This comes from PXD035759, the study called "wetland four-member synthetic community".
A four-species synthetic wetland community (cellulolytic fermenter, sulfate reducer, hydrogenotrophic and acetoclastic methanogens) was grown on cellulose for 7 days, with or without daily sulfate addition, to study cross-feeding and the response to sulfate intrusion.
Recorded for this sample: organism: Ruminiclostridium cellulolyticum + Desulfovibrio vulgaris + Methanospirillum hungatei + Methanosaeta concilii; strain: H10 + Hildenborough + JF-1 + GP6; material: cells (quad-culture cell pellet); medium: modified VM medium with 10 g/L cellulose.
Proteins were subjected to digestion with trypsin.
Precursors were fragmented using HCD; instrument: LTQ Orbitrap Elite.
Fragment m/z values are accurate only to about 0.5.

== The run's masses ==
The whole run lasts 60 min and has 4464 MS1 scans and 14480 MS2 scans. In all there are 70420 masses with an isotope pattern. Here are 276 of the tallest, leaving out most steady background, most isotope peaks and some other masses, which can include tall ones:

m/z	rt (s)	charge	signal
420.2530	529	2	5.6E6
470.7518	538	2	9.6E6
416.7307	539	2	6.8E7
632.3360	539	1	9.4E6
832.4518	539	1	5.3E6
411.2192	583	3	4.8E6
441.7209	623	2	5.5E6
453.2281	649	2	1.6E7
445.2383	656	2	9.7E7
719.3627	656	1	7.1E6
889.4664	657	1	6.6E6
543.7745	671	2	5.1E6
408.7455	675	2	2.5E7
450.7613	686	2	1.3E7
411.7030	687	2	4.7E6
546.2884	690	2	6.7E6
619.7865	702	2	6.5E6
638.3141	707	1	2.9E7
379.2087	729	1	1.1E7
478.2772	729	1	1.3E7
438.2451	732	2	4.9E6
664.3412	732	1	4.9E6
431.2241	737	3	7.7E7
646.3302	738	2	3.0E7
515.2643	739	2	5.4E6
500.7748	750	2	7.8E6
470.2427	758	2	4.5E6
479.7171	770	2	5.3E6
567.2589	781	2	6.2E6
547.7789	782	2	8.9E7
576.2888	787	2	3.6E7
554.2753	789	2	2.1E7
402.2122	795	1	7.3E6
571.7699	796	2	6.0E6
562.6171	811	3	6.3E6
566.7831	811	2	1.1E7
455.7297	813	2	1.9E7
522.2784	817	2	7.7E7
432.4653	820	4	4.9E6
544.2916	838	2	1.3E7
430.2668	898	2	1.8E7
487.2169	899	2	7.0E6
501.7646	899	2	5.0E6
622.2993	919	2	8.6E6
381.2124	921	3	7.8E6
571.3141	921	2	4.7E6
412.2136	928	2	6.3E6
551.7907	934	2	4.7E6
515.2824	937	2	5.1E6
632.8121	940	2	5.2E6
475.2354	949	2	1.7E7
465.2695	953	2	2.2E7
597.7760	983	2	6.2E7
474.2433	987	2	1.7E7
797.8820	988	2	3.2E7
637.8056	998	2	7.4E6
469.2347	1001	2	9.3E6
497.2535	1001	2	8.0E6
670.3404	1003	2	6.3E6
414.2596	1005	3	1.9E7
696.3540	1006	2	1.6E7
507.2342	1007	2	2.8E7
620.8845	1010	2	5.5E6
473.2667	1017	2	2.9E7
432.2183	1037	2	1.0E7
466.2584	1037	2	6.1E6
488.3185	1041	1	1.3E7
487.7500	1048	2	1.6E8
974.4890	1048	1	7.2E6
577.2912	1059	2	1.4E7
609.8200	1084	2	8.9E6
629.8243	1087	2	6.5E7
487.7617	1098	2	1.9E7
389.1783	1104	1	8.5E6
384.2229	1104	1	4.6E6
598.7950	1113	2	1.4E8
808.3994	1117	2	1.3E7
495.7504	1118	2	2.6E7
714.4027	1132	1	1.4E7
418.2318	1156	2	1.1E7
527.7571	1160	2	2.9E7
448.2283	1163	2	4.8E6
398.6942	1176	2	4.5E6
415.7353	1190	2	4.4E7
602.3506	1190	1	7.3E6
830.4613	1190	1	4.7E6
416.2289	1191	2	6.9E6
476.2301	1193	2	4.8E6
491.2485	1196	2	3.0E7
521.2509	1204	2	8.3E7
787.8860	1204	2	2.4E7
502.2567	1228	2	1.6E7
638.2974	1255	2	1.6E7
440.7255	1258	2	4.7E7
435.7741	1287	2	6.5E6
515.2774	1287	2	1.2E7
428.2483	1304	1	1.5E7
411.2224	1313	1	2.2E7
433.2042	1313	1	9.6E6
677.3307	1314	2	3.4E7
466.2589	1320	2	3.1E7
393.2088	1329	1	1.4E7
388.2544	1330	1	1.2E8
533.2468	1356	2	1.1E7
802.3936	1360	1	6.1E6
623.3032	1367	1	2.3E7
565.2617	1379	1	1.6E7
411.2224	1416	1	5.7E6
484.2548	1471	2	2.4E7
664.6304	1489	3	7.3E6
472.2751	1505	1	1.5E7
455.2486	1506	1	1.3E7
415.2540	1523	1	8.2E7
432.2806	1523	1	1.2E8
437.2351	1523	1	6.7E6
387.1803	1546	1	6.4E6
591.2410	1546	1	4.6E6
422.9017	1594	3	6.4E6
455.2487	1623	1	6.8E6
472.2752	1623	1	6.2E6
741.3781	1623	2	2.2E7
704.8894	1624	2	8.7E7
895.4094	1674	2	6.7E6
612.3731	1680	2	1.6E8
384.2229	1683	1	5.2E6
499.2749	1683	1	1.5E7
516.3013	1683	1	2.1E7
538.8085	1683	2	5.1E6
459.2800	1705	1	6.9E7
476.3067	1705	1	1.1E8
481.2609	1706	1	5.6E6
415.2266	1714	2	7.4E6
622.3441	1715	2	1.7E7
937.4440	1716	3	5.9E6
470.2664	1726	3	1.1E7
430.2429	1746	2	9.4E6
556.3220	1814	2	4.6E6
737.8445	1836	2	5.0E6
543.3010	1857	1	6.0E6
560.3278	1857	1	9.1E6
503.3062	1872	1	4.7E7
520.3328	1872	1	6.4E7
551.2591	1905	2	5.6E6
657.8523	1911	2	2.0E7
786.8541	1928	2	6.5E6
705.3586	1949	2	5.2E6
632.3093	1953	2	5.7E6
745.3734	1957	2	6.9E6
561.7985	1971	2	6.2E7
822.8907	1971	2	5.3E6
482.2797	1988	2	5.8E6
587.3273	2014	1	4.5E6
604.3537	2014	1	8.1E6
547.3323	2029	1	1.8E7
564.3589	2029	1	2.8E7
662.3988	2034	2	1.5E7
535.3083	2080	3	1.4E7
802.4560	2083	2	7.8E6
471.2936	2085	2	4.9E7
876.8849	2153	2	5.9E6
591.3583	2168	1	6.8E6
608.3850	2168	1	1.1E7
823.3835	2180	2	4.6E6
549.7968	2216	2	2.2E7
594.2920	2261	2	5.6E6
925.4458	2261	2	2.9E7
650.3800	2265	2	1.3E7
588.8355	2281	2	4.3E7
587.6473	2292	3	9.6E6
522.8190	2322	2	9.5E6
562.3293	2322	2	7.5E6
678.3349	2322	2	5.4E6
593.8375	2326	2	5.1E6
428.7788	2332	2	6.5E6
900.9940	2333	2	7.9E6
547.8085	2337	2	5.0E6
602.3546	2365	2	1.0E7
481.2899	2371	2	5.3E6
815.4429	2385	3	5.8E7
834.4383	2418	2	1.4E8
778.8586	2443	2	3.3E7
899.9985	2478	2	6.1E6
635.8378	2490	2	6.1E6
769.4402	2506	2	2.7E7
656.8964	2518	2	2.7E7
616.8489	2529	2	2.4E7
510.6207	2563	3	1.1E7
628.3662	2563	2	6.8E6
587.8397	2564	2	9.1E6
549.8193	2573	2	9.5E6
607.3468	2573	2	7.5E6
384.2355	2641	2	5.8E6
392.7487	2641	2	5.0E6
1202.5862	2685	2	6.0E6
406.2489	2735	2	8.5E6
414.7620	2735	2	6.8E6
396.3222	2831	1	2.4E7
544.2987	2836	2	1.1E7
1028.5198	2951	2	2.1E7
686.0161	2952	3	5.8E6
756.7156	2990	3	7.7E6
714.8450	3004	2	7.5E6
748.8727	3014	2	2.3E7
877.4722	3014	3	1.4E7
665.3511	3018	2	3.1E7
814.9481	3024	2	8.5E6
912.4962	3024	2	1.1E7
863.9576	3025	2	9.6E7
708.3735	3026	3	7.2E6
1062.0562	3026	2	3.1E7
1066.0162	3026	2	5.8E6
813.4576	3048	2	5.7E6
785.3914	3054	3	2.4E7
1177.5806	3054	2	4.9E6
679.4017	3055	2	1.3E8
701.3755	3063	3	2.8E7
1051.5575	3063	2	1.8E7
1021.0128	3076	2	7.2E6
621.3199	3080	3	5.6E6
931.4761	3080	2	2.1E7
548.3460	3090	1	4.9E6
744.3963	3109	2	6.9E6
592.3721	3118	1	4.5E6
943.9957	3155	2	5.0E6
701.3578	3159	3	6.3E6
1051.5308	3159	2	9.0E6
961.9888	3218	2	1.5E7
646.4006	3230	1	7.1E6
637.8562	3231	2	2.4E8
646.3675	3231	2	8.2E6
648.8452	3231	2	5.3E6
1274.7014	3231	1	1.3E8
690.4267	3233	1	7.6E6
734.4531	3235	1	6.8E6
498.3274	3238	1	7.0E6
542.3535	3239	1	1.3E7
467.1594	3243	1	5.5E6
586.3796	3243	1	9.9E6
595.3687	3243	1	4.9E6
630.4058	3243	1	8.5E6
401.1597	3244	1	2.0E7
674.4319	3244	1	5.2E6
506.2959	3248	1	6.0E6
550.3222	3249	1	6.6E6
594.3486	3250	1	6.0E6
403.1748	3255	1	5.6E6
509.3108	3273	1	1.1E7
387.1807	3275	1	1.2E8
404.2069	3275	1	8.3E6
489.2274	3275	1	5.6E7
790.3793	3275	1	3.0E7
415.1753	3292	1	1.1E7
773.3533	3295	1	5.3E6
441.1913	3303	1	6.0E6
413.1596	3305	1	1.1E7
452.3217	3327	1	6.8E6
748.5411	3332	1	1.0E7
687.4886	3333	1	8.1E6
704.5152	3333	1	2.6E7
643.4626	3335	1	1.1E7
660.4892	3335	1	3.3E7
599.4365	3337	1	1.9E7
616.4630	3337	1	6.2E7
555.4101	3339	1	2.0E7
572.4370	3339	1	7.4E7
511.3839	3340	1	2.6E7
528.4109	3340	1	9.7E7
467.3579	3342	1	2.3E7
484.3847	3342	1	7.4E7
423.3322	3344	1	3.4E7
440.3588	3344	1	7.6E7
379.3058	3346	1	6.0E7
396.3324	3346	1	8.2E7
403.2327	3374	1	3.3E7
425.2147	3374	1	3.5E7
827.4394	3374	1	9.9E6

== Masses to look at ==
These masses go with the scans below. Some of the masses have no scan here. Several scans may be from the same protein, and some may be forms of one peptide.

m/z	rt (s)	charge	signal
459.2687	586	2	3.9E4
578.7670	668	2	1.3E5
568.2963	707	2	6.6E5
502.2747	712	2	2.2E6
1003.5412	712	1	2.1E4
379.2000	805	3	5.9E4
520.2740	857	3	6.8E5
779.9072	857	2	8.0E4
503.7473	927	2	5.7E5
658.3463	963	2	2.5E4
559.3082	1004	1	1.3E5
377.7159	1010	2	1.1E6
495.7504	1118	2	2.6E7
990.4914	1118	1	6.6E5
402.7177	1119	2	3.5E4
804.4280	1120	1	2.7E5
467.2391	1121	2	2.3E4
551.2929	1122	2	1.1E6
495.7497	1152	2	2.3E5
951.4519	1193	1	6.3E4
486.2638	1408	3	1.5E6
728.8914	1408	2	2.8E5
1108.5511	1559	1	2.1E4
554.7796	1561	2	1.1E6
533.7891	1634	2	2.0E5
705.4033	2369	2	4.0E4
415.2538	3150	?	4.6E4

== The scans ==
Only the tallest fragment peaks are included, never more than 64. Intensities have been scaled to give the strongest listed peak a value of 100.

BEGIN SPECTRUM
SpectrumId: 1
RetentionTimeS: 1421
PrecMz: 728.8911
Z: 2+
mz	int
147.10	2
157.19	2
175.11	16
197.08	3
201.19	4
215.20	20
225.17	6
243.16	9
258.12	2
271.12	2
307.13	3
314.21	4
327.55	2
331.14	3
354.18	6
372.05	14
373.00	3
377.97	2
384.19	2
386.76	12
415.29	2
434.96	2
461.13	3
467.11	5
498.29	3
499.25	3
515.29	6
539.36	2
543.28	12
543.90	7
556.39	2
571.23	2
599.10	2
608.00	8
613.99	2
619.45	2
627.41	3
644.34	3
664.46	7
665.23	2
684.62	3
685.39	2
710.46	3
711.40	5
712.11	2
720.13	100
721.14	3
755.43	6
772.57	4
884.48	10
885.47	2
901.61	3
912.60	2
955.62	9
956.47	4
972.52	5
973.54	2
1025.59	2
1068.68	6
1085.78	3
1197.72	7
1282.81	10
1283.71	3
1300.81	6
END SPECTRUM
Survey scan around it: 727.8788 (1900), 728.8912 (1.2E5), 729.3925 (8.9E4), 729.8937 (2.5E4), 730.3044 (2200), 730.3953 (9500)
Suggested sequence: EIELAEQEAIRR (prob. 99%)
Fragment ions:
| m/z | ion |
|---|---|
| 175.11 | y(1) |
| 331.14 | y(2) |
| 515.29 | y(4) |
| 644.34 | y(5) |
| 772.57 | y(6) |
| 386.76 | y(6)++ |
| 901.61 | y(7) |
| 972.52 | y(8) |
| 543.28 | y(9)++ |
| 608.00 | y(10)++ |
| 664.46 | y(11)++ |
| 243.16 | b(2) |
| 372.05 | b(3) |
| 556.39 | b(5) |
| 1282.81 | b(11) |
| 157.19 | y(1)-H2O |
| 314.21 | y(2)-NH3 |
| 498.29 | y(4)-NH3 |
| 627.41 | y(5)-NH3 |
| 755.43 | y(6)-NH3 |
| 884.48 | y(7)-NH3 |
| 955.62 | y(8)-NH3 |
| 225.17 | b(2)-H2O |
| 354.18 | b(3)-H2O |
| 215.20 | a(2) |
| 720.13 | precursor-H2O++ |
| 373.00 | b(3) isotope |
| 885.47 | y(7)-NH3 isotope |
| 956.47 | y(8)-NH3 isotope |
| 973.54 | y(8) isotope |
| 1283.71 | b(11) isotope |

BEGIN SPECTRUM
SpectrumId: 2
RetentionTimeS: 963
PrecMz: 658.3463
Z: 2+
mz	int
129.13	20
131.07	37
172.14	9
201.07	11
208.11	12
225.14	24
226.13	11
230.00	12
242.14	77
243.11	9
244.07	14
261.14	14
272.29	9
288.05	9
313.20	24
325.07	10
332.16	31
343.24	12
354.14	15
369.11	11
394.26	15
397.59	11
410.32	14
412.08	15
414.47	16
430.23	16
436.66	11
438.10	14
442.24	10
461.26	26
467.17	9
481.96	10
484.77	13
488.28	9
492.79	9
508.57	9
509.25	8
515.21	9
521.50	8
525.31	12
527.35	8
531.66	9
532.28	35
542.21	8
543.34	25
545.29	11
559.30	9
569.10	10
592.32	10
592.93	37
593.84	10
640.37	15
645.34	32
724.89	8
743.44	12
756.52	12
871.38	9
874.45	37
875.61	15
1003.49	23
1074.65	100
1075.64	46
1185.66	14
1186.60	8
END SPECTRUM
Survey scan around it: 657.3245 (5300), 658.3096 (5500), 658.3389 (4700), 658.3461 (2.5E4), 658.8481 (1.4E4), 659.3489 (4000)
Suggested sequence: IQAETQIAEANK (prob. 99%)
Fragment ions:
| m/z | ion |
|---|---|
| 261.14 | y(2) |
| 332.16 | y(3) |
| 461.26 | y(4) |
| 532.28 | y(5) |
| 645.34 | y(6) |
| 874.45 | y(8) |
| 1003.49 | y(9) |
| 1074.65 | y(10) |
| 242.14 | b(2) |
| 313.20 | b(3) |
| 442.24 | b(4) |
| 543.34 | b(5) |
| 129.13 | y(1)-H2O |
| 592.93 | y(11)-H2O++ |
| 225.14 | b(2)-NH3 |
| 525.31 | b(5)-H2O |
| 515.21 | y(5)-NH3 or a(5) |
| 875.61 | y(8) isotope |
| 1075.64 | y(10) isotope |

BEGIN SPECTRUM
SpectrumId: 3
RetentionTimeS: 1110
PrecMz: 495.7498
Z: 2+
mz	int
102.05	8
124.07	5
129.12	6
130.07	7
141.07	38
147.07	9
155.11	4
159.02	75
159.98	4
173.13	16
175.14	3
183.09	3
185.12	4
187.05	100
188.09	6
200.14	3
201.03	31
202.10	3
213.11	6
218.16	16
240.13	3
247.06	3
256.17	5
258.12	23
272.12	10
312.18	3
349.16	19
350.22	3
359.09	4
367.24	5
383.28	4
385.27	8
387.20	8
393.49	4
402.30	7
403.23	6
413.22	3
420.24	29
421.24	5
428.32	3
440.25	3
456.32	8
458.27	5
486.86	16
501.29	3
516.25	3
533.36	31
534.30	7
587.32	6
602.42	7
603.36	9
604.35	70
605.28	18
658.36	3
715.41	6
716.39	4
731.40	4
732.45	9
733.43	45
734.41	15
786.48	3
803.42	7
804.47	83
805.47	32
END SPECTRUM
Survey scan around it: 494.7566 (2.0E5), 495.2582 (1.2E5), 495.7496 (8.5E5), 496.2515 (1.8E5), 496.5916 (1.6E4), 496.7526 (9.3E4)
Suggested sequence: GEAEALAMAK (prob. 99%)
Fragment ions:
| m/z | ion |
|---|---|
| 147.07 | y(1) |
| 218.16 | y(2) |
| 349.16 | y(3) |
| 420.24 | y(4) |
| 533.36 | y(5) |
| 604.35 | y(6) |
| 733.43 | y(7) |
| 367.24 | y(7)++ |
| 804.47 | y(8) |
| 187.05 | b(2) |
| 258.12 | b(3) |
| 387.20 | b(4) |
| 458.27 | b(5) |
| 129.12 | y(1)-H2O |
| 130.07 | y(1)-NH3 |
| 200.14 | y(2)-H2O |
| 402.30 | y(4)-H2O |
| 516.25 | y(5)-NH3 |
| 587.32 | y(6)-NH3 |
| 715.41 | y(7)-H2O |
| 786.48 | y(8)-H2O |
| 240.13 | b(3)-H2O |
| 440.25 | b(5)-H2O |
| 159.02 | a(2) |
| 359.09 | a(4) |
| 486.86 | precursor-H2O++ |
| 350.22 | y(3) isotope |
| 421.24 | y(4) isotope |
| 534.30 | y(5) isotope |
| 605.28 | y(6) isotope |
| 734.41 | y(7) isotope |
| 805.47 | y(8) isotope |

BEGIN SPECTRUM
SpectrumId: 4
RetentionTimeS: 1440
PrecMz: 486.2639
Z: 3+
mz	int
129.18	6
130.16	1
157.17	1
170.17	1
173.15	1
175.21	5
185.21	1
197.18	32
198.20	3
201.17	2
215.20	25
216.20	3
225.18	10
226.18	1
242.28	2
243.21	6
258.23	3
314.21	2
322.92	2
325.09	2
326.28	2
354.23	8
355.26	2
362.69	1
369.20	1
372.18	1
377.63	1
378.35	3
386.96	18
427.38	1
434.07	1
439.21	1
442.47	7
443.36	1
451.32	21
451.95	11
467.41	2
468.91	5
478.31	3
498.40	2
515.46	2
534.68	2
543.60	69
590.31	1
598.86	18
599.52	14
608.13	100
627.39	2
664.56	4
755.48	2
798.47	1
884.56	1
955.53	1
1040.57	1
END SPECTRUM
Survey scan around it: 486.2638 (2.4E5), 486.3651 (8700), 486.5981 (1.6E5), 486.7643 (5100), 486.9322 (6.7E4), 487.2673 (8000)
Same neutral mass as scan 1, in a different charge state and at about the same time. Shared peaks include that scan's b(2), y(1), y(6)++, y(9)++, y(10)++ and y(11)++.
Suggested sequence: EIELAEQEAIRR (prob. 99%)
Fragment ions:
| m/z | ion |
|---|---|
| 175.21 | y(1) |
| 322.92 | y(5)++ |
| 386.96 | y(6)++ |
| 451.32 | y(7)++ |
| 325.09 | y(8)+++ |
| 543.60 | y(9)++ |
| 608.13 | y(10)++ |
| 664.56 | y(11)++ |
| 243.21 | b(2) |
| 314.21 | y(2)-NH3 |
| 755.48 | y(6)-NH3 |
| 442.47 | y(7)-H2O++ |
| 598.86 | y(10)-H2O++ |
| 225.18 | b(2)-H2O |
| 354.23 | b(3)-H2O |
| 215.20 | a(2) |
| 355.26 | b(3)-H2O isotope |

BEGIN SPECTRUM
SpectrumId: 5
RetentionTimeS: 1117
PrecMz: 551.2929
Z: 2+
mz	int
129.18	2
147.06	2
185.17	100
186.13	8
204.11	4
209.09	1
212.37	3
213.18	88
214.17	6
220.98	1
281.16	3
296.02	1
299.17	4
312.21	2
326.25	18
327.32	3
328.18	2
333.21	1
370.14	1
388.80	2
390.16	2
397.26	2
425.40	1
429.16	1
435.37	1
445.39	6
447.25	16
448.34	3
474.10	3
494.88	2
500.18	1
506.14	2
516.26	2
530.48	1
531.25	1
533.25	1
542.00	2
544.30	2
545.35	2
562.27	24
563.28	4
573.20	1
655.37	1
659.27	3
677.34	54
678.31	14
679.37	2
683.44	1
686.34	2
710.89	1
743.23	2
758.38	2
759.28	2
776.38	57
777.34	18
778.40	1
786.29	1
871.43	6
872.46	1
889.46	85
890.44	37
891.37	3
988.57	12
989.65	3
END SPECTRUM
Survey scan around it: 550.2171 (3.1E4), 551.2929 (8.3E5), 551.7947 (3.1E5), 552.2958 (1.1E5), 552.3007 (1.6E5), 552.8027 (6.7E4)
Suggested sequence: IVIVDN(deam)GGEGK (prob. 99%)
Fragment ions:
| m/z | ion |
|---|---|
| 147.06 | y(1) |
| 204.11 | y(2) |
| 447.25 | y(5) |
| 562.27 | y(6) |
| 677.34 | y(7) |
| 776.38 | y(8) |
| 889.46 | y(9) |
| 445.39 | y(9)++ |
| 988.57 | y(10) |
| 494.88 | y(10)++ |
| 213.18 | b(2) |
| 326.25 | b(3) |
| 129.18 | y(1)-H2O |
| 544.30 | y(6)-H2O |
| 659.27 | y(7)-H2O |
| 871.43 | y(9)-H2O |
| 185.17 | a(2) |
| 448.34 | y(5) isotope |
| 563.28 | y(6) isotope |
| 678.31 | y(7) isotope |
| 777.34 | y(8) isotope |
| 890.44 | y(9) isotope |
| 989.65 | y(10) isotope |

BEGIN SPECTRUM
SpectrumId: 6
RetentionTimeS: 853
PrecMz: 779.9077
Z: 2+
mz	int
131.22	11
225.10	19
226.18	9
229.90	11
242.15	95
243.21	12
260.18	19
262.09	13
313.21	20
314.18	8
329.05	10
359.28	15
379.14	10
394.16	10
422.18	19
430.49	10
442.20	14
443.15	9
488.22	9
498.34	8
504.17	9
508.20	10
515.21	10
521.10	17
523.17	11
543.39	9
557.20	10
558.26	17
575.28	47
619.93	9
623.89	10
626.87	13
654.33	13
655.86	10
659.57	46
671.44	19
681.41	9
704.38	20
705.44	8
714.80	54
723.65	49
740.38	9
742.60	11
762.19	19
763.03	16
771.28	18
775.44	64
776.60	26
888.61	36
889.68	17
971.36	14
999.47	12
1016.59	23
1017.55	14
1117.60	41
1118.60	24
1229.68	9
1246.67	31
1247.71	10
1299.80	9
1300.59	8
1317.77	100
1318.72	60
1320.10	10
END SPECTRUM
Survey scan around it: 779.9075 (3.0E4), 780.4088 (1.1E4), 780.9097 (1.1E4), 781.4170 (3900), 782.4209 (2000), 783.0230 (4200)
Against scan 2, the neutral mass is about 243.12 Da heavier. Shared peaks include that scan's b(2), b(3), b(4) and b(5). Shifted by that mass: scan 2's y(2) to 504.17 (y(4) here), y(3) to 575.28 (y(5) here), y(4) to 704.38 (y(6) here), y(5) to 775.44 (y(7) here), y(6) to 888.61 (y(8) here).
Suggested sequence: IQAETQIAEANKDK (prob. 99%)
Fragment ions:
| m/z | ion |
|---|---|
| 262.09 | y(2) |
| 504.17 | y(4) |
| 575.28 | y(5) |
| 704.38 | y(6) |
| 775.44 | y(7) |
| 888.61 | y(8) |
| 1016.59 | y(9) |
| 1117.60 | y(10) |
| 1246.67 | y(11) |
| 623.89 | y(11)++ |
| 1317.77 | y(12) |
| 659.57 | y(12)++ |
| 723.65 | y(13)++ |
| 242.15 | b(2) |
| 313.21 | b(3) |
| 442.20 | b(4) |
| 543.39 | b(5) |
| 671.44 | b(6) |
| 1229.68 | y(11)-NH3 |
| 225.10 | b(2)-NH3 |
| 654.33 | b(6)-NH3 |
| 705.44 | y(6) isotope |
| 776.60 | y(7) isotope |
| 889.68 | y(8) isotope |
| 1017.55 | y(9) isotope |
| 1118.60 | y(10) isotope |
| 1247.71 | y(11) isotope |
| 1318.72 | y(12) isotope |

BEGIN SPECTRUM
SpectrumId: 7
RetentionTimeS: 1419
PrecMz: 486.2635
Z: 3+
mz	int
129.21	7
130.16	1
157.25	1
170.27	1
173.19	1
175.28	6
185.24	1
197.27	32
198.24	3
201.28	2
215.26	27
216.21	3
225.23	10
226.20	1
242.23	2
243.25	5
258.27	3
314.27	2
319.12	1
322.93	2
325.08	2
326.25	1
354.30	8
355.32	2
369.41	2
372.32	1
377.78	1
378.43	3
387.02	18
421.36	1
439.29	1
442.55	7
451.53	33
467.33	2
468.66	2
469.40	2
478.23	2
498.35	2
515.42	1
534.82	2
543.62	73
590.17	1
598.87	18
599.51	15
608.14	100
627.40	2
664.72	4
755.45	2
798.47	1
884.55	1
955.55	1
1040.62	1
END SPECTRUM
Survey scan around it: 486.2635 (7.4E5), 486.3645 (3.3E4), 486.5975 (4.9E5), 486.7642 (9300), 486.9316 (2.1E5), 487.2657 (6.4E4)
Same neutral mass as scan 1, in a different charge state and at about the same time. Recurring here: that scan's b(2), y(1), y(6)++, y(9)++, y(10)++ and y(11)++.
Suggested sequence: EIELAEQEAIRR (prob. 99%)
Fragment ions:
| m/z | ion |
|---|---|
| 175.28 | y(1) |
| 387.02 | y(6)++ |
| 451.53 | y(7)++ |
| 325.08 | y(8)+++ |
| 543.62 | y(9)++ |
| 608.14 | y(10)++ |
| 664.72 | y(11)++ |
| 243.25 | b(2) |
| 314.27 | y(2)-NH3 |
| 627.40 | y(5)-NH3 |
| 755.45 | y(6)-NH3 |
| 598.87 | y(10)-H2O++ |
| 225.23 | b(2)-H2O |
| 354.30 | b(3)-H2O |
| 215.26 | a(2) |
| 355.32 | b(3)-H2O isotope |

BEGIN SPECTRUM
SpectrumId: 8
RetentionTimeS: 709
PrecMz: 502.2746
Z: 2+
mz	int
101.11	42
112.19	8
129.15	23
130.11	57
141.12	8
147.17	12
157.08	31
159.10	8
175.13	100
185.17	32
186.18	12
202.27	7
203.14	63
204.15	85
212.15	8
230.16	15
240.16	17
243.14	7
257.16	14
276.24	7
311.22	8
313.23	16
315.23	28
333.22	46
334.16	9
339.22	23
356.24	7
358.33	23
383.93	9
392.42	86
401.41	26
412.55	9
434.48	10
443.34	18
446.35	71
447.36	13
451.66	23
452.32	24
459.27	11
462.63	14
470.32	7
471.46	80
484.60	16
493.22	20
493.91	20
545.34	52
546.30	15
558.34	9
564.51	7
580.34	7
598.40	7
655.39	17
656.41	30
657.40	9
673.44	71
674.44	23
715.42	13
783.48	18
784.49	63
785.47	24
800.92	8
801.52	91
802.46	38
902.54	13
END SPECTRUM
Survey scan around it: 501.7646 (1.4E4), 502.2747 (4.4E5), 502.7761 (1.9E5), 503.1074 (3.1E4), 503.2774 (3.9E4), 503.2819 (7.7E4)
Suggested sequence: TTQQVLEGK (prob. 99%)
Fragment ions:
| m/z | ion |
|---|---|
| 147.17 | y(1) |
| 204.15 | y(2) |
| 333.22 | y(3) |
| 446.35 | y(4) |
| 545.34 | y(5) |
| 673.44 | y(6) |
| 801.52 | y(7) |
| 401.41 | y(7)++ |
| 902.54 | y(8) |
| 203.14 | b(2) |
| 459.27 | b(4) |
| 558.34 | b(5) |
| 129.15 | y(1)-H2O |
| 130.11 | y(1)-NH3 |
| 315.23 | y(3)-H2O |
| 655.39 | y(6)-H2O |
| 656.41 | y(6)-NH3 |
| 185.17 | b(2)-H2O |
| 313.23 | b(3)-H2O |
| 175.13 | a(2) |
| 783.48 | y(7)-H2O or b(7)-NH3 |
| 493.22 | precursor-H2O++ |
| 447.36 | y(4) isotope |
| 546.30 | y(5) isotope |
| 657.40 | y(6)-NH3 isotope |
| 674.44 | y(6) isotope |
| 802.46 | y(7) isotope |

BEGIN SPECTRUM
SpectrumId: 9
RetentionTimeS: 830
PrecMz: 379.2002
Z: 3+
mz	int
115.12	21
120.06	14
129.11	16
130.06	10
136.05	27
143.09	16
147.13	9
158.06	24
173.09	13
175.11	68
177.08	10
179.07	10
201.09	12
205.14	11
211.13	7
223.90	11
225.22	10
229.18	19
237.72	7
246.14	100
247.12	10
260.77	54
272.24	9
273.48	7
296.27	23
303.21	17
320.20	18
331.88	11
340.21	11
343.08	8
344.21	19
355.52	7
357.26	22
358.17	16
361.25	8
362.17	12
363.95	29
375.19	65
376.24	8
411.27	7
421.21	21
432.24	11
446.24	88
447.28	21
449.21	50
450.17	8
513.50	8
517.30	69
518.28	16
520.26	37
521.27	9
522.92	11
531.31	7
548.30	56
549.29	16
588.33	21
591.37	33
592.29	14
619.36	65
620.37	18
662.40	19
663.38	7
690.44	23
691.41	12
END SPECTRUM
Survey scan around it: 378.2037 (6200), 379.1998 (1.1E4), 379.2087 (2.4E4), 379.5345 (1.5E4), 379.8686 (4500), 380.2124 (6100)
Suggested sequence: YREVAAAEAR (prob. 99%)
Fragment ions:
| m/z | ion |
|---|---|
| 175.11 | y(1) |
| 246.14 | y(2) |
| 375.19 | y(3) |
| 446.24 | y(4) |
| 517.30 | y(5) |
| 588.33 | y(6) |
| 344.21 | y(7)++ |
| 320.20 | b(2) |
| 449.21 | b(3) |
| 225.22 | b(3)++ |
| 548.30 | b(4) |
| 619.36 | b(5) |
| 690.44 | b(6) |
| 158.06 | y(1)-NH3 |
| 229.18 | y(2)-NH3 |
| 432.24 | b(3)-NH3 |
| 531.31 | b(4)-NH3 |
| 421.21 | a(3) |
| 136.05 | immonium Y |
| 376.24 | y(3) isotope |
| 447.28 | y(4) isotope |
| 450.17 | b(3) isotope |
| 518.28 | y(5) isotope |
| 549.29 | b(4) isotope |
| 620.37 | b(5) isotope |
| 691.41 | b(6) isotope |

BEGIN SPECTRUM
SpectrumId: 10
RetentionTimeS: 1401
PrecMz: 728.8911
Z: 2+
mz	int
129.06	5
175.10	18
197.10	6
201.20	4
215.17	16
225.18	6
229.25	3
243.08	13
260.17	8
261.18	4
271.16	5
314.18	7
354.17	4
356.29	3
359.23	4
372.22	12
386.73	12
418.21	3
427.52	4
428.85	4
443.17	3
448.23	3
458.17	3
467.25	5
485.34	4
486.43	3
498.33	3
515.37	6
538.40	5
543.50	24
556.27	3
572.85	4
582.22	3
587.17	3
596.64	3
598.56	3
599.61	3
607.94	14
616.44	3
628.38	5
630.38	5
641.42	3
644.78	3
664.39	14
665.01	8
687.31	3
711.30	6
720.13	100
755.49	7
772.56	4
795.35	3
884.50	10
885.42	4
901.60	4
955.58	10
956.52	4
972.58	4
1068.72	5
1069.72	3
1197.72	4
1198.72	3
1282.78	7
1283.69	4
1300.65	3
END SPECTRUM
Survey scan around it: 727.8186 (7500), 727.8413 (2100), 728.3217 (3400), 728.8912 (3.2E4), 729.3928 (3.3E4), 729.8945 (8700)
The same precursor as scan 1 and at about the same time. Recurring here: scan 1's y(4), y(6), y(6)++, y(7), y(8), y(9)++, y(10)++ and y(11)++.
Suggested sequence: EIELAEQEAIRR (prob. 99%)
Fragment ions:
| m/z | ion |
|---|---|
| 175.10 | y(1) |
| 515.37 | y(4) |
| 772.56 | y(6) |
| 386.73 | y(6)++ |
| 901.60 | y(7) |
| 972.58 | y(8) |
| 543.50 | y(9)++ |
| 607.94 | y(10)++ |
| 664.39 | y(11)++ |
| 243.08 | b(2) |
| 372.22 | b(3) |
| 485.34 | b(4) |
| 556.27 | b(5) |
| 1282.78 | b(11) |
| 314.18 | y(2)-NH3 |
| 498.33 | y(4)-NH3 |
| 755.49 | y(6)-NH3 |
| 884.50 | y(7)-NH3 |
| 955.58 | y(8)-NH3 |
| 1197.72 | y(10)-NH3 |
| 225.18 | b(2)-H2O |
| 354.17 | b(3)-H2O |
| 467.25 | b(4)-H2O |
| 538.40 | b(5)-H2O |
| 795.35 | b(7)-H2O |
| 215.17 | a(2) |
| 720.13 | precursor-H2O++ |
| 885.42 | y(7)-NH3 isotope |
| 956.52 | y(8)-NH3 isotope |
| 1198.72 | y(10)-NH3 isotope |
| 1283.69 | b(11) isotope |

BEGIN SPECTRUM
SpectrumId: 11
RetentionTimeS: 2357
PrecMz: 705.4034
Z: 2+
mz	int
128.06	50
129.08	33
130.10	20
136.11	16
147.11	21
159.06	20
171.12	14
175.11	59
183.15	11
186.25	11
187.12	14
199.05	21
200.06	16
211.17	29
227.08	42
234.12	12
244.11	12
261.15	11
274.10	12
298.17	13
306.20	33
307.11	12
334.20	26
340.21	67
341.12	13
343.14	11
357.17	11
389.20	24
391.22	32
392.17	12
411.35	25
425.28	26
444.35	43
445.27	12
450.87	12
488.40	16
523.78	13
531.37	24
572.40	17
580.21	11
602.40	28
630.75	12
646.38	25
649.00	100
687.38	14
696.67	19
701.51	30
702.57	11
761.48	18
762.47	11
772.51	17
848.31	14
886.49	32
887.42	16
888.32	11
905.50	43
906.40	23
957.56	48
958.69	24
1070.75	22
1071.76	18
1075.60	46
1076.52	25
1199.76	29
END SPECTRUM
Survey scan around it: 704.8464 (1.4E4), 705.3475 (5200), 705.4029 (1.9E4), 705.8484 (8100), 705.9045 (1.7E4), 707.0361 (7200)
Suggested sequence: LPEIANAVASPLSK (prob. 99%)
Fragment ions:
| m/z | ion |
|---|---|
| 147.11 | y(1) |
| 234.12 | y(2) |
| 444.35 | y(4) |
| 531.37 | y(5) |
| 602.40 | y(6) |
| 701.51 | y(7) |
| 772.51 | y(8) |
| 886.49 | y(9) |
| 957.56 | y(10) |
| 1070.75 | y(11) |
| 1199.76 | y(12) |
| 649.00 | y(13)++ |
| 211.17 | b(2) |
| 340.21 | b(3) |
| 183.15 | a(2) |
| 425.28 | a(4) |
| 696.67 | precursor-H2O++ |
| 445.27 | y(4) isotope |
| 702.57 | y(7) isotope |
| 887.42 | y(9) isotope |
| 958.69 | y(10) isotope |
| 1071.76 | y(11) isotope |

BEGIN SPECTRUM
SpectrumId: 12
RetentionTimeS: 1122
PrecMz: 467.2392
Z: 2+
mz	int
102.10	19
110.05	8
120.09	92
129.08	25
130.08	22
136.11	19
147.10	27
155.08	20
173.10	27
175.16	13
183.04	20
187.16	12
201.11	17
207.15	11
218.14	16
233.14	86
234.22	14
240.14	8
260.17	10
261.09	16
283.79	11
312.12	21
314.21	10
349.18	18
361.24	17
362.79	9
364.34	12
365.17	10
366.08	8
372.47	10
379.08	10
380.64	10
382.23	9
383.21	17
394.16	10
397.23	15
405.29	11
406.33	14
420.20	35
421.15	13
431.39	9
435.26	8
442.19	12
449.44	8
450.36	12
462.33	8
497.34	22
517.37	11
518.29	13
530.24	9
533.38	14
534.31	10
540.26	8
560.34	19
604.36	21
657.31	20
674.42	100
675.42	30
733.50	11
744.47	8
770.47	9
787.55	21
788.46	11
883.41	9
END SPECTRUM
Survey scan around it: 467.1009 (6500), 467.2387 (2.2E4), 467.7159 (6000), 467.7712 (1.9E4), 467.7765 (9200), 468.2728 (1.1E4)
Relative to scan 3, the neutral mass is about 57.02 Da lighter. Recurring here: scan 3's y(1), y(2), y(3), y(4), y(5), y(6) and y(7). Moved by the same mass: scan 3's b(3) to 201.11 (b(2) here).
Suggested sequence: EAEALAMAK (prob. 99%)
Fragment ions:
| m/z | ion |
|---|---|
| 147.10 | y(1) |
| 218.14 | y(2) |
| 349.18 | y(3) |
| 420.20 | y(4) |
| 533.38 | y(5) |
| 604.36 | y(6) |
| 733.50 | y(7) |
| 201.11 | b(2) |
| 129.08 | y(1)-H2O |
| 183.04 | b(2)-H2O |
| 312.12 | b(3)-H2O |
| 383.21 | b(4)-H2O |
| 102.10 | a(1) |
| 173.10 | a(2) |
| 421.15 | y(4) isotope |

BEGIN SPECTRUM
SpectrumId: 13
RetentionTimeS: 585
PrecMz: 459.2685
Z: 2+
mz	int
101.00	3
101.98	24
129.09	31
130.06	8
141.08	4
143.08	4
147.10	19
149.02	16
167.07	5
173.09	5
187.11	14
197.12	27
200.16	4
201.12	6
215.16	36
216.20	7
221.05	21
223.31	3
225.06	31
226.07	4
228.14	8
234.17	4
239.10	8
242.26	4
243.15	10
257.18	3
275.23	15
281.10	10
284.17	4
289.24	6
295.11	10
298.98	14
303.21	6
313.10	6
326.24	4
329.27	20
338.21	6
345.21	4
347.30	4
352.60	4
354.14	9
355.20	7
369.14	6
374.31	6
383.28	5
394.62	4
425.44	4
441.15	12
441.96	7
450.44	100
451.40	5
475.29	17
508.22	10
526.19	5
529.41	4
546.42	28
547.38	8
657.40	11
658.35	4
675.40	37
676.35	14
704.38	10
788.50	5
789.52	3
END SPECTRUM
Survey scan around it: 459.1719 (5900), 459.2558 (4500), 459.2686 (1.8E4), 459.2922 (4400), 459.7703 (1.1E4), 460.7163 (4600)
Suggested sequence: ELEATVKK (prob. 99%)
Fragment ions:
| m/z | ion |
|---|---|
| 147.10 | y(1) |
| 275.23 | y(2) |
| 374.31 | y(3) |
| 475.29 | y(4) |
| 546.42 | y(5) |
| 675.40 | y(6) |
| 338.21 | y(6)++ |
| 788.50 | y(7) |
| 243.15 | b(2) |
| 129.09 | y(1)-H2O |
| 257.18 | y(2)-H2O |
| 529.41 | y(5)-NH3 |
| 657.40 | y(6)-H2O |
| 329.27 | y(6)-H2O++ |
| 225.06 | b(2)-H2O |
| 354.14 | b(3)-H2O |
| 526.19 | b(5)-H2O |
| 101.98 | a(1) |
| 215.16 | a(2) |
| 450.44 | precursor-H2O++ |
| 547.38 | y(5) isotope |
| 676.35 | y(6) isotope |

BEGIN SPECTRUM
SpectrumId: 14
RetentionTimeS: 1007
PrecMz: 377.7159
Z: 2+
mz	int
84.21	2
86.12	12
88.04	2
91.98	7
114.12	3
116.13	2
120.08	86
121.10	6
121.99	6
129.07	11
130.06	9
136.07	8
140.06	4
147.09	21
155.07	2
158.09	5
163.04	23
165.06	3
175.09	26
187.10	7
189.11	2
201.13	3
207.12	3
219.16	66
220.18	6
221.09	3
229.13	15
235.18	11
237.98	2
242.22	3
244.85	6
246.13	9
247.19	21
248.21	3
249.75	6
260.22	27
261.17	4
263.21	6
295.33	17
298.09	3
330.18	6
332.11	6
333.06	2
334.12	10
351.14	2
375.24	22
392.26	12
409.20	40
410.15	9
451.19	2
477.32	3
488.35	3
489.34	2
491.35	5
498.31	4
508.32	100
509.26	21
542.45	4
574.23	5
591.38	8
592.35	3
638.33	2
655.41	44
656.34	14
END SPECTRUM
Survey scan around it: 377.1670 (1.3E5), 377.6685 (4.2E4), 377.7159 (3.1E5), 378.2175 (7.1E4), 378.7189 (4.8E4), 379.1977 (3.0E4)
Suggested sequence: unidentified

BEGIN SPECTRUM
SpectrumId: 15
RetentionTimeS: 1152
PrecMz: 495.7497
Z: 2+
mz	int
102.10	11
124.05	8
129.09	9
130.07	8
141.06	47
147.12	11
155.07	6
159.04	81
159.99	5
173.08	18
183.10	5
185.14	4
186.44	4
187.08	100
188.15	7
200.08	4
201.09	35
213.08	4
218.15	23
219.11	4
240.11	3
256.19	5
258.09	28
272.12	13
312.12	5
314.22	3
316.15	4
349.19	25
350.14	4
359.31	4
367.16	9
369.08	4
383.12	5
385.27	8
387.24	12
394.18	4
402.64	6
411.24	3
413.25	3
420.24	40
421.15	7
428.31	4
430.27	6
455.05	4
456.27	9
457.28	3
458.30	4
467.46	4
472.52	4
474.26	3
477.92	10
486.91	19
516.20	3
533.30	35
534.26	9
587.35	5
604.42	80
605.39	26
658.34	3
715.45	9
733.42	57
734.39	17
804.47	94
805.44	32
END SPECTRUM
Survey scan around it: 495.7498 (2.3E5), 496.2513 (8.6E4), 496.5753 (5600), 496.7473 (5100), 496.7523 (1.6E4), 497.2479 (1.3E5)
The same precursor as scan 3. Recurring here: scan 3's y(2), y(3), y(4), y(5), y(6), y(7), y(7)++ and y(8).
Suggested sequence: GEAEALAMAK (prob. 99%)
Fragment ions:
| m/z | ion |
|---|---|
| 147.12 | y(1) |
| 218.15 | y(2) |
| 349.19 | y(3) |
| 420.24 | y(4) |
| 533.30 | y(5) |
| 604.42 | y(6) |
| 733.42 | y(7) |
| 367.16 | y(7)++ |
| 804.47 | y(8) |
| 187.08 | b(2) |
| 258.09 | b(3) |
| 387.24 | b(4) |
| 129.09 | y(1)-H2O |
| 200.08 | y(2)-H2O |
| 201.09 | y(2)-NH3 |
| 587.35 | y(6)-NH3 |
| 715.45 | y(7)-H2O |
| 240.11 | b(3)-H2O |
| 369.08 | b(4)-H2O |
| 159.04 | a(2) |
| 486.91 | precursor-H2O++ |
| 350.14 | y(3) isotope |
| 421.15 | y(4) isotope |
| 534.26 | y(5) isotope |
| 605.39 | y(6) isotope |
| 734.39 | y(7) isotope |
| 805.44 | y(8) isotope |

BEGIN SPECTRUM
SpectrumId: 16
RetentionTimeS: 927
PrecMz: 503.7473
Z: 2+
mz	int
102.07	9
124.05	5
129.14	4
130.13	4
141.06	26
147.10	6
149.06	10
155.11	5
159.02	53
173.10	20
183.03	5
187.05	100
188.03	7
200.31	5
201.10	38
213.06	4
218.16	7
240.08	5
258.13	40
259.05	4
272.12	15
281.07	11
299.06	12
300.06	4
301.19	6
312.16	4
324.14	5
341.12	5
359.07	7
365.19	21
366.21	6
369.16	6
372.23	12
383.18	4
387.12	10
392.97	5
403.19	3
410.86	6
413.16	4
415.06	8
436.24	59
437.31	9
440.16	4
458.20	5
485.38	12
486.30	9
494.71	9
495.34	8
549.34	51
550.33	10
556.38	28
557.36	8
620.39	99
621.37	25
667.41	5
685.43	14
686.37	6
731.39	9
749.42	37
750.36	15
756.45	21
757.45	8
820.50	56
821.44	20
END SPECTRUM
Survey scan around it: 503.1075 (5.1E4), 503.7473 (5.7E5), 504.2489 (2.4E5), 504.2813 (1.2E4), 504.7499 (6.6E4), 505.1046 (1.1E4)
Relative to scan 3, the neutral mass is about 16.00 Da heavier. Recurring here: scan 3's b(2), b(3), b(4), b(5), y(1) and y(2). Moved by the same mass: that scan's y(3) to 365.19, y(4) to 436.24, y(5) to 549.34, y(6) to 620.39, y(7) to 749.42.
Suggested sequence: GEAEALAM(ox)AK (prob. 99%)
Fragment ions:
| m/z | ion |
|---|---|
| 147.10 | y(1) |
| 218.16 | y(2) |
| 365.19 | y(3) |
| 436.24 | y(4) |
| 549.34 | y(5) |
| 620.39 | y(6) |
| 749.42 | y(7) |
| 820.50 | y(8) |
| 410.86 | y(8)++ |
| 187.05 | b(2) |
| 258.13 | b(3) |
| 387.12 | b(4) |
| 458.20 | b(5) |
| 129.14 | y(1)-H2O |
| 130.13 | y(1)-NH3 |
| 201.10 | y(2)-NH3 |
| 731.39 | y(7)-H2O |
| 240.08 | b(3)-H2O |
| 369.16 | b(4)-H2O |
| 440.16 | b(5)-H2O |
| 159.02 | a(2) |
| 494.71 | precursor-H2O++ |
| 366.21 | y(3) isotope |
| 437.31 | y(4) isotope |
| 550.33 | y(5) isotope |
| 621.37 | y(6) isotope |
| 750.36 | y(7) isotope |
| 821.44 | y(8) isotope |

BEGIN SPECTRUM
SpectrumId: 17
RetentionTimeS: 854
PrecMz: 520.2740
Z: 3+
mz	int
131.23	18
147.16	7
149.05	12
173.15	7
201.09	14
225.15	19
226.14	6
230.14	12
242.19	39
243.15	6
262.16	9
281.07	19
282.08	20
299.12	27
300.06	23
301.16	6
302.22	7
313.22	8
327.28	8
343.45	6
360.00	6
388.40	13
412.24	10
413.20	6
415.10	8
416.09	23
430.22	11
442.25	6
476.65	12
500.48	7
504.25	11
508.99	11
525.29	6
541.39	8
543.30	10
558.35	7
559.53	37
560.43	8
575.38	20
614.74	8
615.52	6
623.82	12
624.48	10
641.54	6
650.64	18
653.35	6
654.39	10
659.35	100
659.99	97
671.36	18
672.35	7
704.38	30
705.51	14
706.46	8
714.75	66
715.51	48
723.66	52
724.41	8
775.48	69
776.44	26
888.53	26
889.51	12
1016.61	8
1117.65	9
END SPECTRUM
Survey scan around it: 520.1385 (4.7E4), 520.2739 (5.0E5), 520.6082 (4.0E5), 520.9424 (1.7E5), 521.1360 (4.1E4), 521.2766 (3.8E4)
The same neutral mass as scan 6, in a different charge state and at about the same time. Shared peaks include that scan's y(6), y(7), y(8), y(9), y(10), y(11)++, y(12)++ and y(13)++.
Suggested sequence: IQAETQIAEANKDK (prob. 99%)
Fragment ions:
| m/z | ion |
|---|---|
| 147.16 | y(1) |
| 262.16 | y(2) |
| 504.25 | y(4) |
| 575.38 | y(5) |
| 704.38 | y(6) |
| 775.48 | y(7) |
| 388.40 | y(7)++ |
| 888.53 | y(8) |
| 1016.61 | y(9) |
| 508.99 | y(9)++ |
| 1117.65 | y(10) |
| 559.53 | y(10)++ |
| 623.82 | y(11)++ |
| 659.35 | y(12)++ |
| 723.66 | y(13)++ |
| 242.19 | b(2) |
| 313.22 | b(3) |
| 442.25 | b(4) |
| 543.30 | b(5) |
| 671.36 | b(6) |
| 558.35 | y(5)-NH3 |
| 225.15 | b(2)-NH3 |
| 525.29 | b(5)-H2O |
| 653.35 | b(6)-H2O |
| 654.39 | b(6)-NH3 |
| 672.35 | b(6) isotope |
| 705.51 | y(6) isotope |
| 776.44 | y(7) isotope |
| 889.51 | y(8) isotope |

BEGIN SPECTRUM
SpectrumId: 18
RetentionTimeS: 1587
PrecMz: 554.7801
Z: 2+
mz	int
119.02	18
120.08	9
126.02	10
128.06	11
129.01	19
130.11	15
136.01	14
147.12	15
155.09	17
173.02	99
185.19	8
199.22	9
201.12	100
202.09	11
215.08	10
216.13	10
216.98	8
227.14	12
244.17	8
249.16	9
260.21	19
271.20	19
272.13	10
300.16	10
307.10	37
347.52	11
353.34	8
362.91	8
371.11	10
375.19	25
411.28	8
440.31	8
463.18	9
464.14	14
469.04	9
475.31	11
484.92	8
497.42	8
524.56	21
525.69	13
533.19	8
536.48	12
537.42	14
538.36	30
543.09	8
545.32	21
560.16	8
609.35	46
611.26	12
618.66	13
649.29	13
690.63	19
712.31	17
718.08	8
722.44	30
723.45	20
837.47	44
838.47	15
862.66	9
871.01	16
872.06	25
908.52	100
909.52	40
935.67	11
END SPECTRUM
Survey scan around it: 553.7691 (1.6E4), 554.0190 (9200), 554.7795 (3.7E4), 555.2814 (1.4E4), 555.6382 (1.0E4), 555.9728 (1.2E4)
Suggested sequence: AEADLAYDIK (prob. 99%)
Fragment ions:
| m/z | ion |
|---|---|
| 147.12 | y(1) |
| 260.21 | y(2) |
| 375.19 | y(3) |
| 538.36 | y(4) |
| 609.35 | y(5) |
| 722.44 | y(6) |
| 837.47 | y(7) |
| 908.52 | y(8) |
| 201.12 | b(2) |
| 272.13 | b(3) |
| 173.02 | a(2) |
| 244.17 | a(3) |
| 136.01 | immonium Y |
| 838.47 | y(7) isotope |
| 909.52 | y(8) isotope |

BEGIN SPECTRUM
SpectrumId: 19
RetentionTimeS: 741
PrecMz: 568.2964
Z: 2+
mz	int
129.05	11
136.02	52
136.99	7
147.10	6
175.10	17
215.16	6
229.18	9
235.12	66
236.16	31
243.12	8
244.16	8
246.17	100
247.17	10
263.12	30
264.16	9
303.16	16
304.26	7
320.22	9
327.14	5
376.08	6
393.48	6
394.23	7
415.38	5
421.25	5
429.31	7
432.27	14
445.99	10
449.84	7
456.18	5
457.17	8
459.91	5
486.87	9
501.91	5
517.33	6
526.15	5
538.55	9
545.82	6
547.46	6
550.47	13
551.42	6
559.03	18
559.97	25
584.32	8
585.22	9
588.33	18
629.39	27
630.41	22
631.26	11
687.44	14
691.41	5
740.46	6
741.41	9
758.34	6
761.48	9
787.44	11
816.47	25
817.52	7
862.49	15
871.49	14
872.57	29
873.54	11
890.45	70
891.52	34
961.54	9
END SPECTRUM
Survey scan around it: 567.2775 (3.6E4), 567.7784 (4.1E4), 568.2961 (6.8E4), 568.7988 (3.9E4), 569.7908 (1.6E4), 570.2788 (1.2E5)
The same neutral mass as scan 9, at another charge. The peaks in common include that scan's b(2), y(1), y(2), y(5) and y(6).
Suggested sequence: YREVAAAEAR (prob. 99%)
Fragment ions:
| m/z | ion |
|---|---|
| 175.10 | y(1) |
| 246.17 | y(2) |
| 517.33 | y(5) |
| 588.33 | y(6) |
| 687.44 | y(7) |
| 816.47 | y(8) |
| 486.87 | y(9)++ |
| 320.22 | b(2) |
| 761.48 | b(7) |
| 890.45 | b(8) |
| 445.99 | b(8)++ |
| 961.54 | b(9) |
| 229.18 | y(2)-NH3 |
| 429.31 | y(4)-NH3 |
| 303.16 | b(2)-NH3 |
| 432.27 | b(3)-NH3 |
| 421.25 | a(3) |
| 862.49 | a(8) |
| 817.52 | y(8) isotope |
| 891.52 | b(8) isotope |

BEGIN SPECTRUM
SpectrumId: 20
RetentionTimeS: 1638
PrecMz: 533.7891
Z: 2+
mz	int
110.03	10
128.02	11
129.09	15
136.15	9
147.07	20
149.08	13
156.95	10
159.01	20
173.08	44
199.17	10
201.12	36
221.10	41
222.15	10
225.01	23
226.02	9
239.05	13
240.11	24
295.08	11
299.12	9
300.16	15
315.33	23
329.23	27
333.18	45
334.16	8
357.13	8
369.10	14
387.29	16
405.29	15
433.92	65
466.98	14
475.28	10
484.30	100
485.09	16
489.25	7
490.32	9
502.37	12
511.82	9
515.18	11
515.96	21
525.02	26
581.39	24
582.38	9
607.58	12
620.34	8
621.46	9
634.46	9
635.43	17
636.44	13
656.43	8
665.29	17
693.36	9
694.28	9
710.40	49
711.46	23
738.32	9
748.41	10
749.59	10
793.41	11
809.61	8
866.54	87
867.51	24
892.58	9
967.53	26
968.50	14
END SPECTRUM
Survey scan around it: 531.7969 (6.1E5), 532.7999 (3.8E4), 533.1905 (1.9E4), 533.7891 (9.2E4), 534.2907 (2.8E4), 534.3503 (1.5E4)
Suggested sequence: none found

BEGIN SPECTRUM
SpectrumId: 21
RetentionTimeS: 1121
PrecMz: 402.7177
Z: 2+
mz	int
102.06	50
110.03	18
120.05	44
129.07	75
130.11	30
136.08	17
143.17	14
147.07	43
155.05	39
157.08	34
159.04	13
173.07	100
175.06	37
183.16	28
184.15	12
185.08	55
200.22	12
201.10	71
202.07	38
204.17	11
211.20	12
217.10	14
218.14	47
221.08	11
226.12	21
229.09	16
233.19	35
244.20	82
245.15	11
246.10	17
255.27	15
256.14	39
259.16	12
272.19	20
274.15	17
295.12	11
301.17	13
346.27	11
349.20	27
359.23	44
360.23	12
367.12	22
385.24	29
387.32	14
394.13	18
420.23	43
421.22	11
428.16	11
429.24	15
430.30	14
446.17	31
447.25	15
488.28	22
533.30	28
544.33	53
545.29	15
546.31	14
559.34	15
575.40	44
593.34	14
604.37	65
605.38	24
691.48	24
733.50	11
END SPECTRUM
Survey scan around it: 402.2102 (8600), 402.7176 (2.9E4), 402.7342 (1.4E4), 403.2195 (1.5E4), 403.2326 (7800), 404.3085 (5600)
Compared with scan 12, the neutral mass is about 129.04 Da lighter. The two peak together, so the shorter may have broken off the longer in the ion source. The peaks in common include scan 12's y(1), y(2), y(3), y(4), y(5), y(6) and y(7).
Suggested sequence: AEALAMAK (prob. 99%)
Fragment ions:
| m/z | ion |
|---|---|
| 147.07 | y(1) |
| 218.14 | y(2) |
| 349.20 | y(3) |
| 420.23 | y(4) |
| 533.30 | y(5) |
| 604.37 | y(6) |
| 733.50 | y(7) |
| 201.10 | b(2) |
| 272.19 | b(3) |
| 385.24 | b(4) |
| 129.07 | y(1)-H2O |
| 183.16 | b(2)-H2O |
| 173.07 | a(2) |
| 244.20 | a(3) |
| 367.12 | b(4)-H2O or y(7)++ |
| 421.22 | y(4) isotope |
| 605.38 | y(6) isotope |

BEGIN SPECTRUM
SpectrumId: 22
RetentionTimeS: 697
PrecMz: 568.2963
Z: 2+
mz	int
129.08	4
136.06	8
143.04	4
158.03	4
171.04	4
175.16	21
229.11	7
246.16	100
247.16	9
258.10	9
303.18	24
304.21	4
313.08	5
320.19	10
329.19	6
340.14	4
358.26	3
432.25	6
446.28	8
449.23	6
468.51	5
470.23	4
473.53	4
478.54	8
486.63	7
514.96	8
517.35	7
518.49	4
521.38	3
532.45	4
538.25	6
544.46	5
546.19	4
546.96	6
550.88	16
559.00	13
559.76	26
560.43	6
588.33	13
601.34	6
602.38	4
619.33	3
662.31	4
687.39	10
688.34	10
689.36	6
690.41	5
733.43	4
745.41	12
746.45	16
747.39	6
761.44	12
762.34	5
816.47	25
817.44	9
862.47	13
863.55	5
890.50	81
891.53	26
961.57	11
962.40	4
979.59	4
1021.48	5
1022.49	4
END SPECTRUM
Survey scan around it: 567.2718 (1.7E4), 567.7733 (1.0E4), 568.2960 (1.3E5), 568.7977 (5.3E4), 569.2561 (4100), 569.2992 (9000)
The same precursor as scan 19. Shared peaks include that scan's b(8), b(9), y(1), y(2), y(5), y(6), y(7) and y(8).
Suggested sequence: YREVAAAEAR (prob. 99%)
Fragment ions:
| m/z | ion |
|---|---|
| 175.16 | y(1) |
| 246.16 | y(2) |
| 446.28 | y(4) |
| 517.35 | y(5) |
| 588.33 | y(6) |
| 687.39 | y(7) |
| 816.47 | y(8) |
| 320.19 | b(2) |
| 449.23 | b(3) |
| 619.33 | b(5) |
| 690.41 | b(6) |
| 761.44 | b(7) |
| 890.50 | b(8) |
| 961.57 | b(9) |
| 158.03 | y(1)-NH3 |
| 229.11 | y(2)-NH3 |
| 358.26 | y(3)-NH3 |
| 303.18 | b(2)-NH3 |
| 432.25 | b(3)-NH3 |
| 601.34 | b(5)-H2O |
| 733.43 | a(7) |
| 862.47 | a(8) |
| 762.34 | b(7) isotope |
| 817.44 | y(8) isotope |
| 891.53 | b(8) isotope |
| 962.40 | b(9) isotope |

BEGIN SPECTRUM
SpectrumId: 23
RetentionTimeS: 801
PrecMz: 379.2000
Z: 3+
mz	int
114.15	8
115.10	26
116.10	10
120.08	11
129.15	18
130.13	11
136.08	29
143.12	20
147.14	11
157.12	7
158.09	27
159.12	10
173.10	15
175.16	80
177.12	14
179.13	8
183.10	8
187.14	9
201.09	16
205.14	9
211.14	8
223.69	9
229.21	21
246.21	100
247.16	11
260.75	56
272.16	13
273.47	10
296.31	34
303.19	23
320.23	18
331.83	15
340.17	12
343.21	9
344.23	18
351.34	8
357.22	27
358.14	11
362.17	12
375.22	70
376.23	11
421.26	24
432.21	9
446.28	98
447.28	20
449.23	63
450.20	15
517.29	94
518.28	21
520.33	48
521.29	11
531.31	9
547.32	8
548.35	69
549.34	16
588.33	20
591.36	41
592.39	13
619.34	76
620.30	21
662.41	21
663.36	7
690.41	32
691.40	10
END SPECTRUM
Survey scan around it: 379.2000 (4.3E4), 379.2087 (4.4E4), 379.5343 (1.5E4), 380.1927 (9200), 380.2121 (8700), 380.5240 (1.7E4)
Same neutral mass as scan 19, in a different charge state. The peaks in common include that scan's b(2), y(1), y(2), y(5) and y(6).
Suggested sequence: YREVAAAEAR (prob. 99%)
Fragment ions:
| m/z | ion |
|---|---|
| 175.16 | y(1) |
| 246.21 | y(2) |
| 375.22 | y(3) |
| 446.28 | y(4) |
| 517.29 | y(5) |
| 588.33 | y(6) |
| 344.23 | y(7)++ |
| 320.23 | b(2) |
| 449.23 | b(3) |
| 548.35 | b(4) |
| 619.34 | b(5) |
| 690.41 | b(6) |
| 157.12 | y(1)-H2O |
| 158.09 | y(1)-NH3 |
| 229.21 | y(2)-NH3 |
| 357.22 | y(3)-H2O |
| 303.19 | b(2)-NH3 |
| 432.21 | b(3)-NH3 |
| 531.31 | b(4)-NH3 |
| 421.26 | a(3) |
| 136.08 | immonium Y |
| 376.23 | y(3) isotope |
| 447.28 | y(4) isotope |
| 450.20 | b(3) isotope |
| 518.28 | y(5) isotope |
| 549.34 | b(4) isotope |
| 620.30 | b(5) isotope |
| 691.40 | b(6) isotope |

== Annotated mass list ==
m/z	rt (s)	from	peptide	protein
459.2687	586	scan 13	ELEATVKK	Band 7 protein (B8I1D8)
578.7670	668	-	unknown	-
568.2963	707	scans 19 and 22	YREVAAAEAR	Band 7 protein (B8I1D8)
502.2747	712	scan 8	TTQQVLEGK	Band 7 protein (B8I1D8)
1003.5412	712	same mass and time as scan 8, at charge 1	TTQQVLEGK	Band 7 protein (B8I1D8)
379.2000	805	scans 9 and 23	YREVAAAEAR	Band 7 protein (B8I1D8)
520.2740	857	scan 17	IQAETQIAEANKDK	Band 7 protein (B8I1D8)
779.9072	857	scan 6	IQAETQIAEANKDK	Band 7 protein (B8I1D8)
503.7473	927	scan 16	GEAEALAM(ox)AK	Band 7 protein (B8I1D8)
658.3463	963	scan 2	IQAETQIAEANK	Band 7 protein (B8I1D8)
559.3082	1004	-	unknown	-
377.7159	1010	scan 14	unknown	-
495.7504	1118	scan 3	GEAEALAMAK	Band 7 protein (B8I1D8)
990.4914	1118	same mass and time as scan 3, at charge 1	GEAEALAMAK	Band 7 protein (B8I1D8)
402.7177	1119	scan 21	AEALAMAK	Band 7 protein (B8I1D8)
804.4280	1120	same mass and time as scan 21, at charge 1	AEALAMAK	Band 7 protein (B8I1D8)
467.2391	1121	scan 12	EAEALAMAK	Band 7 protein (B8I1D8)
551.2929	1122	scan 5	IVIVDN(deam)GGEGK	Band 7 protein (B8I1D8)
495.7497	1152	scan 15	GEAEALAMAK	Band 7 protein (B8I1D8)
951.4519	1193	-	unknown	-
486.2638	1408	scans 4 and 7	EIELAEQEAIRR	Band 7 protein (B8I1D8)
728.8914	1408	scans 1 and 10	EIELAEQEAIRR	Band 7 protein (B8I1D8)
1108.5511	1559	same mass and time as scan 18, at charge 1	AEADLAYDIK	Band 7 protein (B8I1D8)
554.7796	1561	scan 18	AEADLAYDIK	Band 7 protein (B8I1D8)
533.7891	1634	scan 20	unknown	-
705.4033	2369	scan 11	LPEIANAVASPLSK	Band 7 protein (B8I1D8)
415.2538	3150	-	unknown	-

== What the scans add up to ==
- Scans 1, 2, 3, 4, 5, 6, 7, 8, 9, 10, 11, 12, 13, 15, 16, 17, 18, 19, 21, 22 and 23: 12 peptides of Band 7 protein (Ccel_1382, B8I1D8). These scans cover residues 126-134, 230-243, 259-268, 291-302, 305-312, 330-339, 369-378, 399-412 and 416-426 of its 475 residues.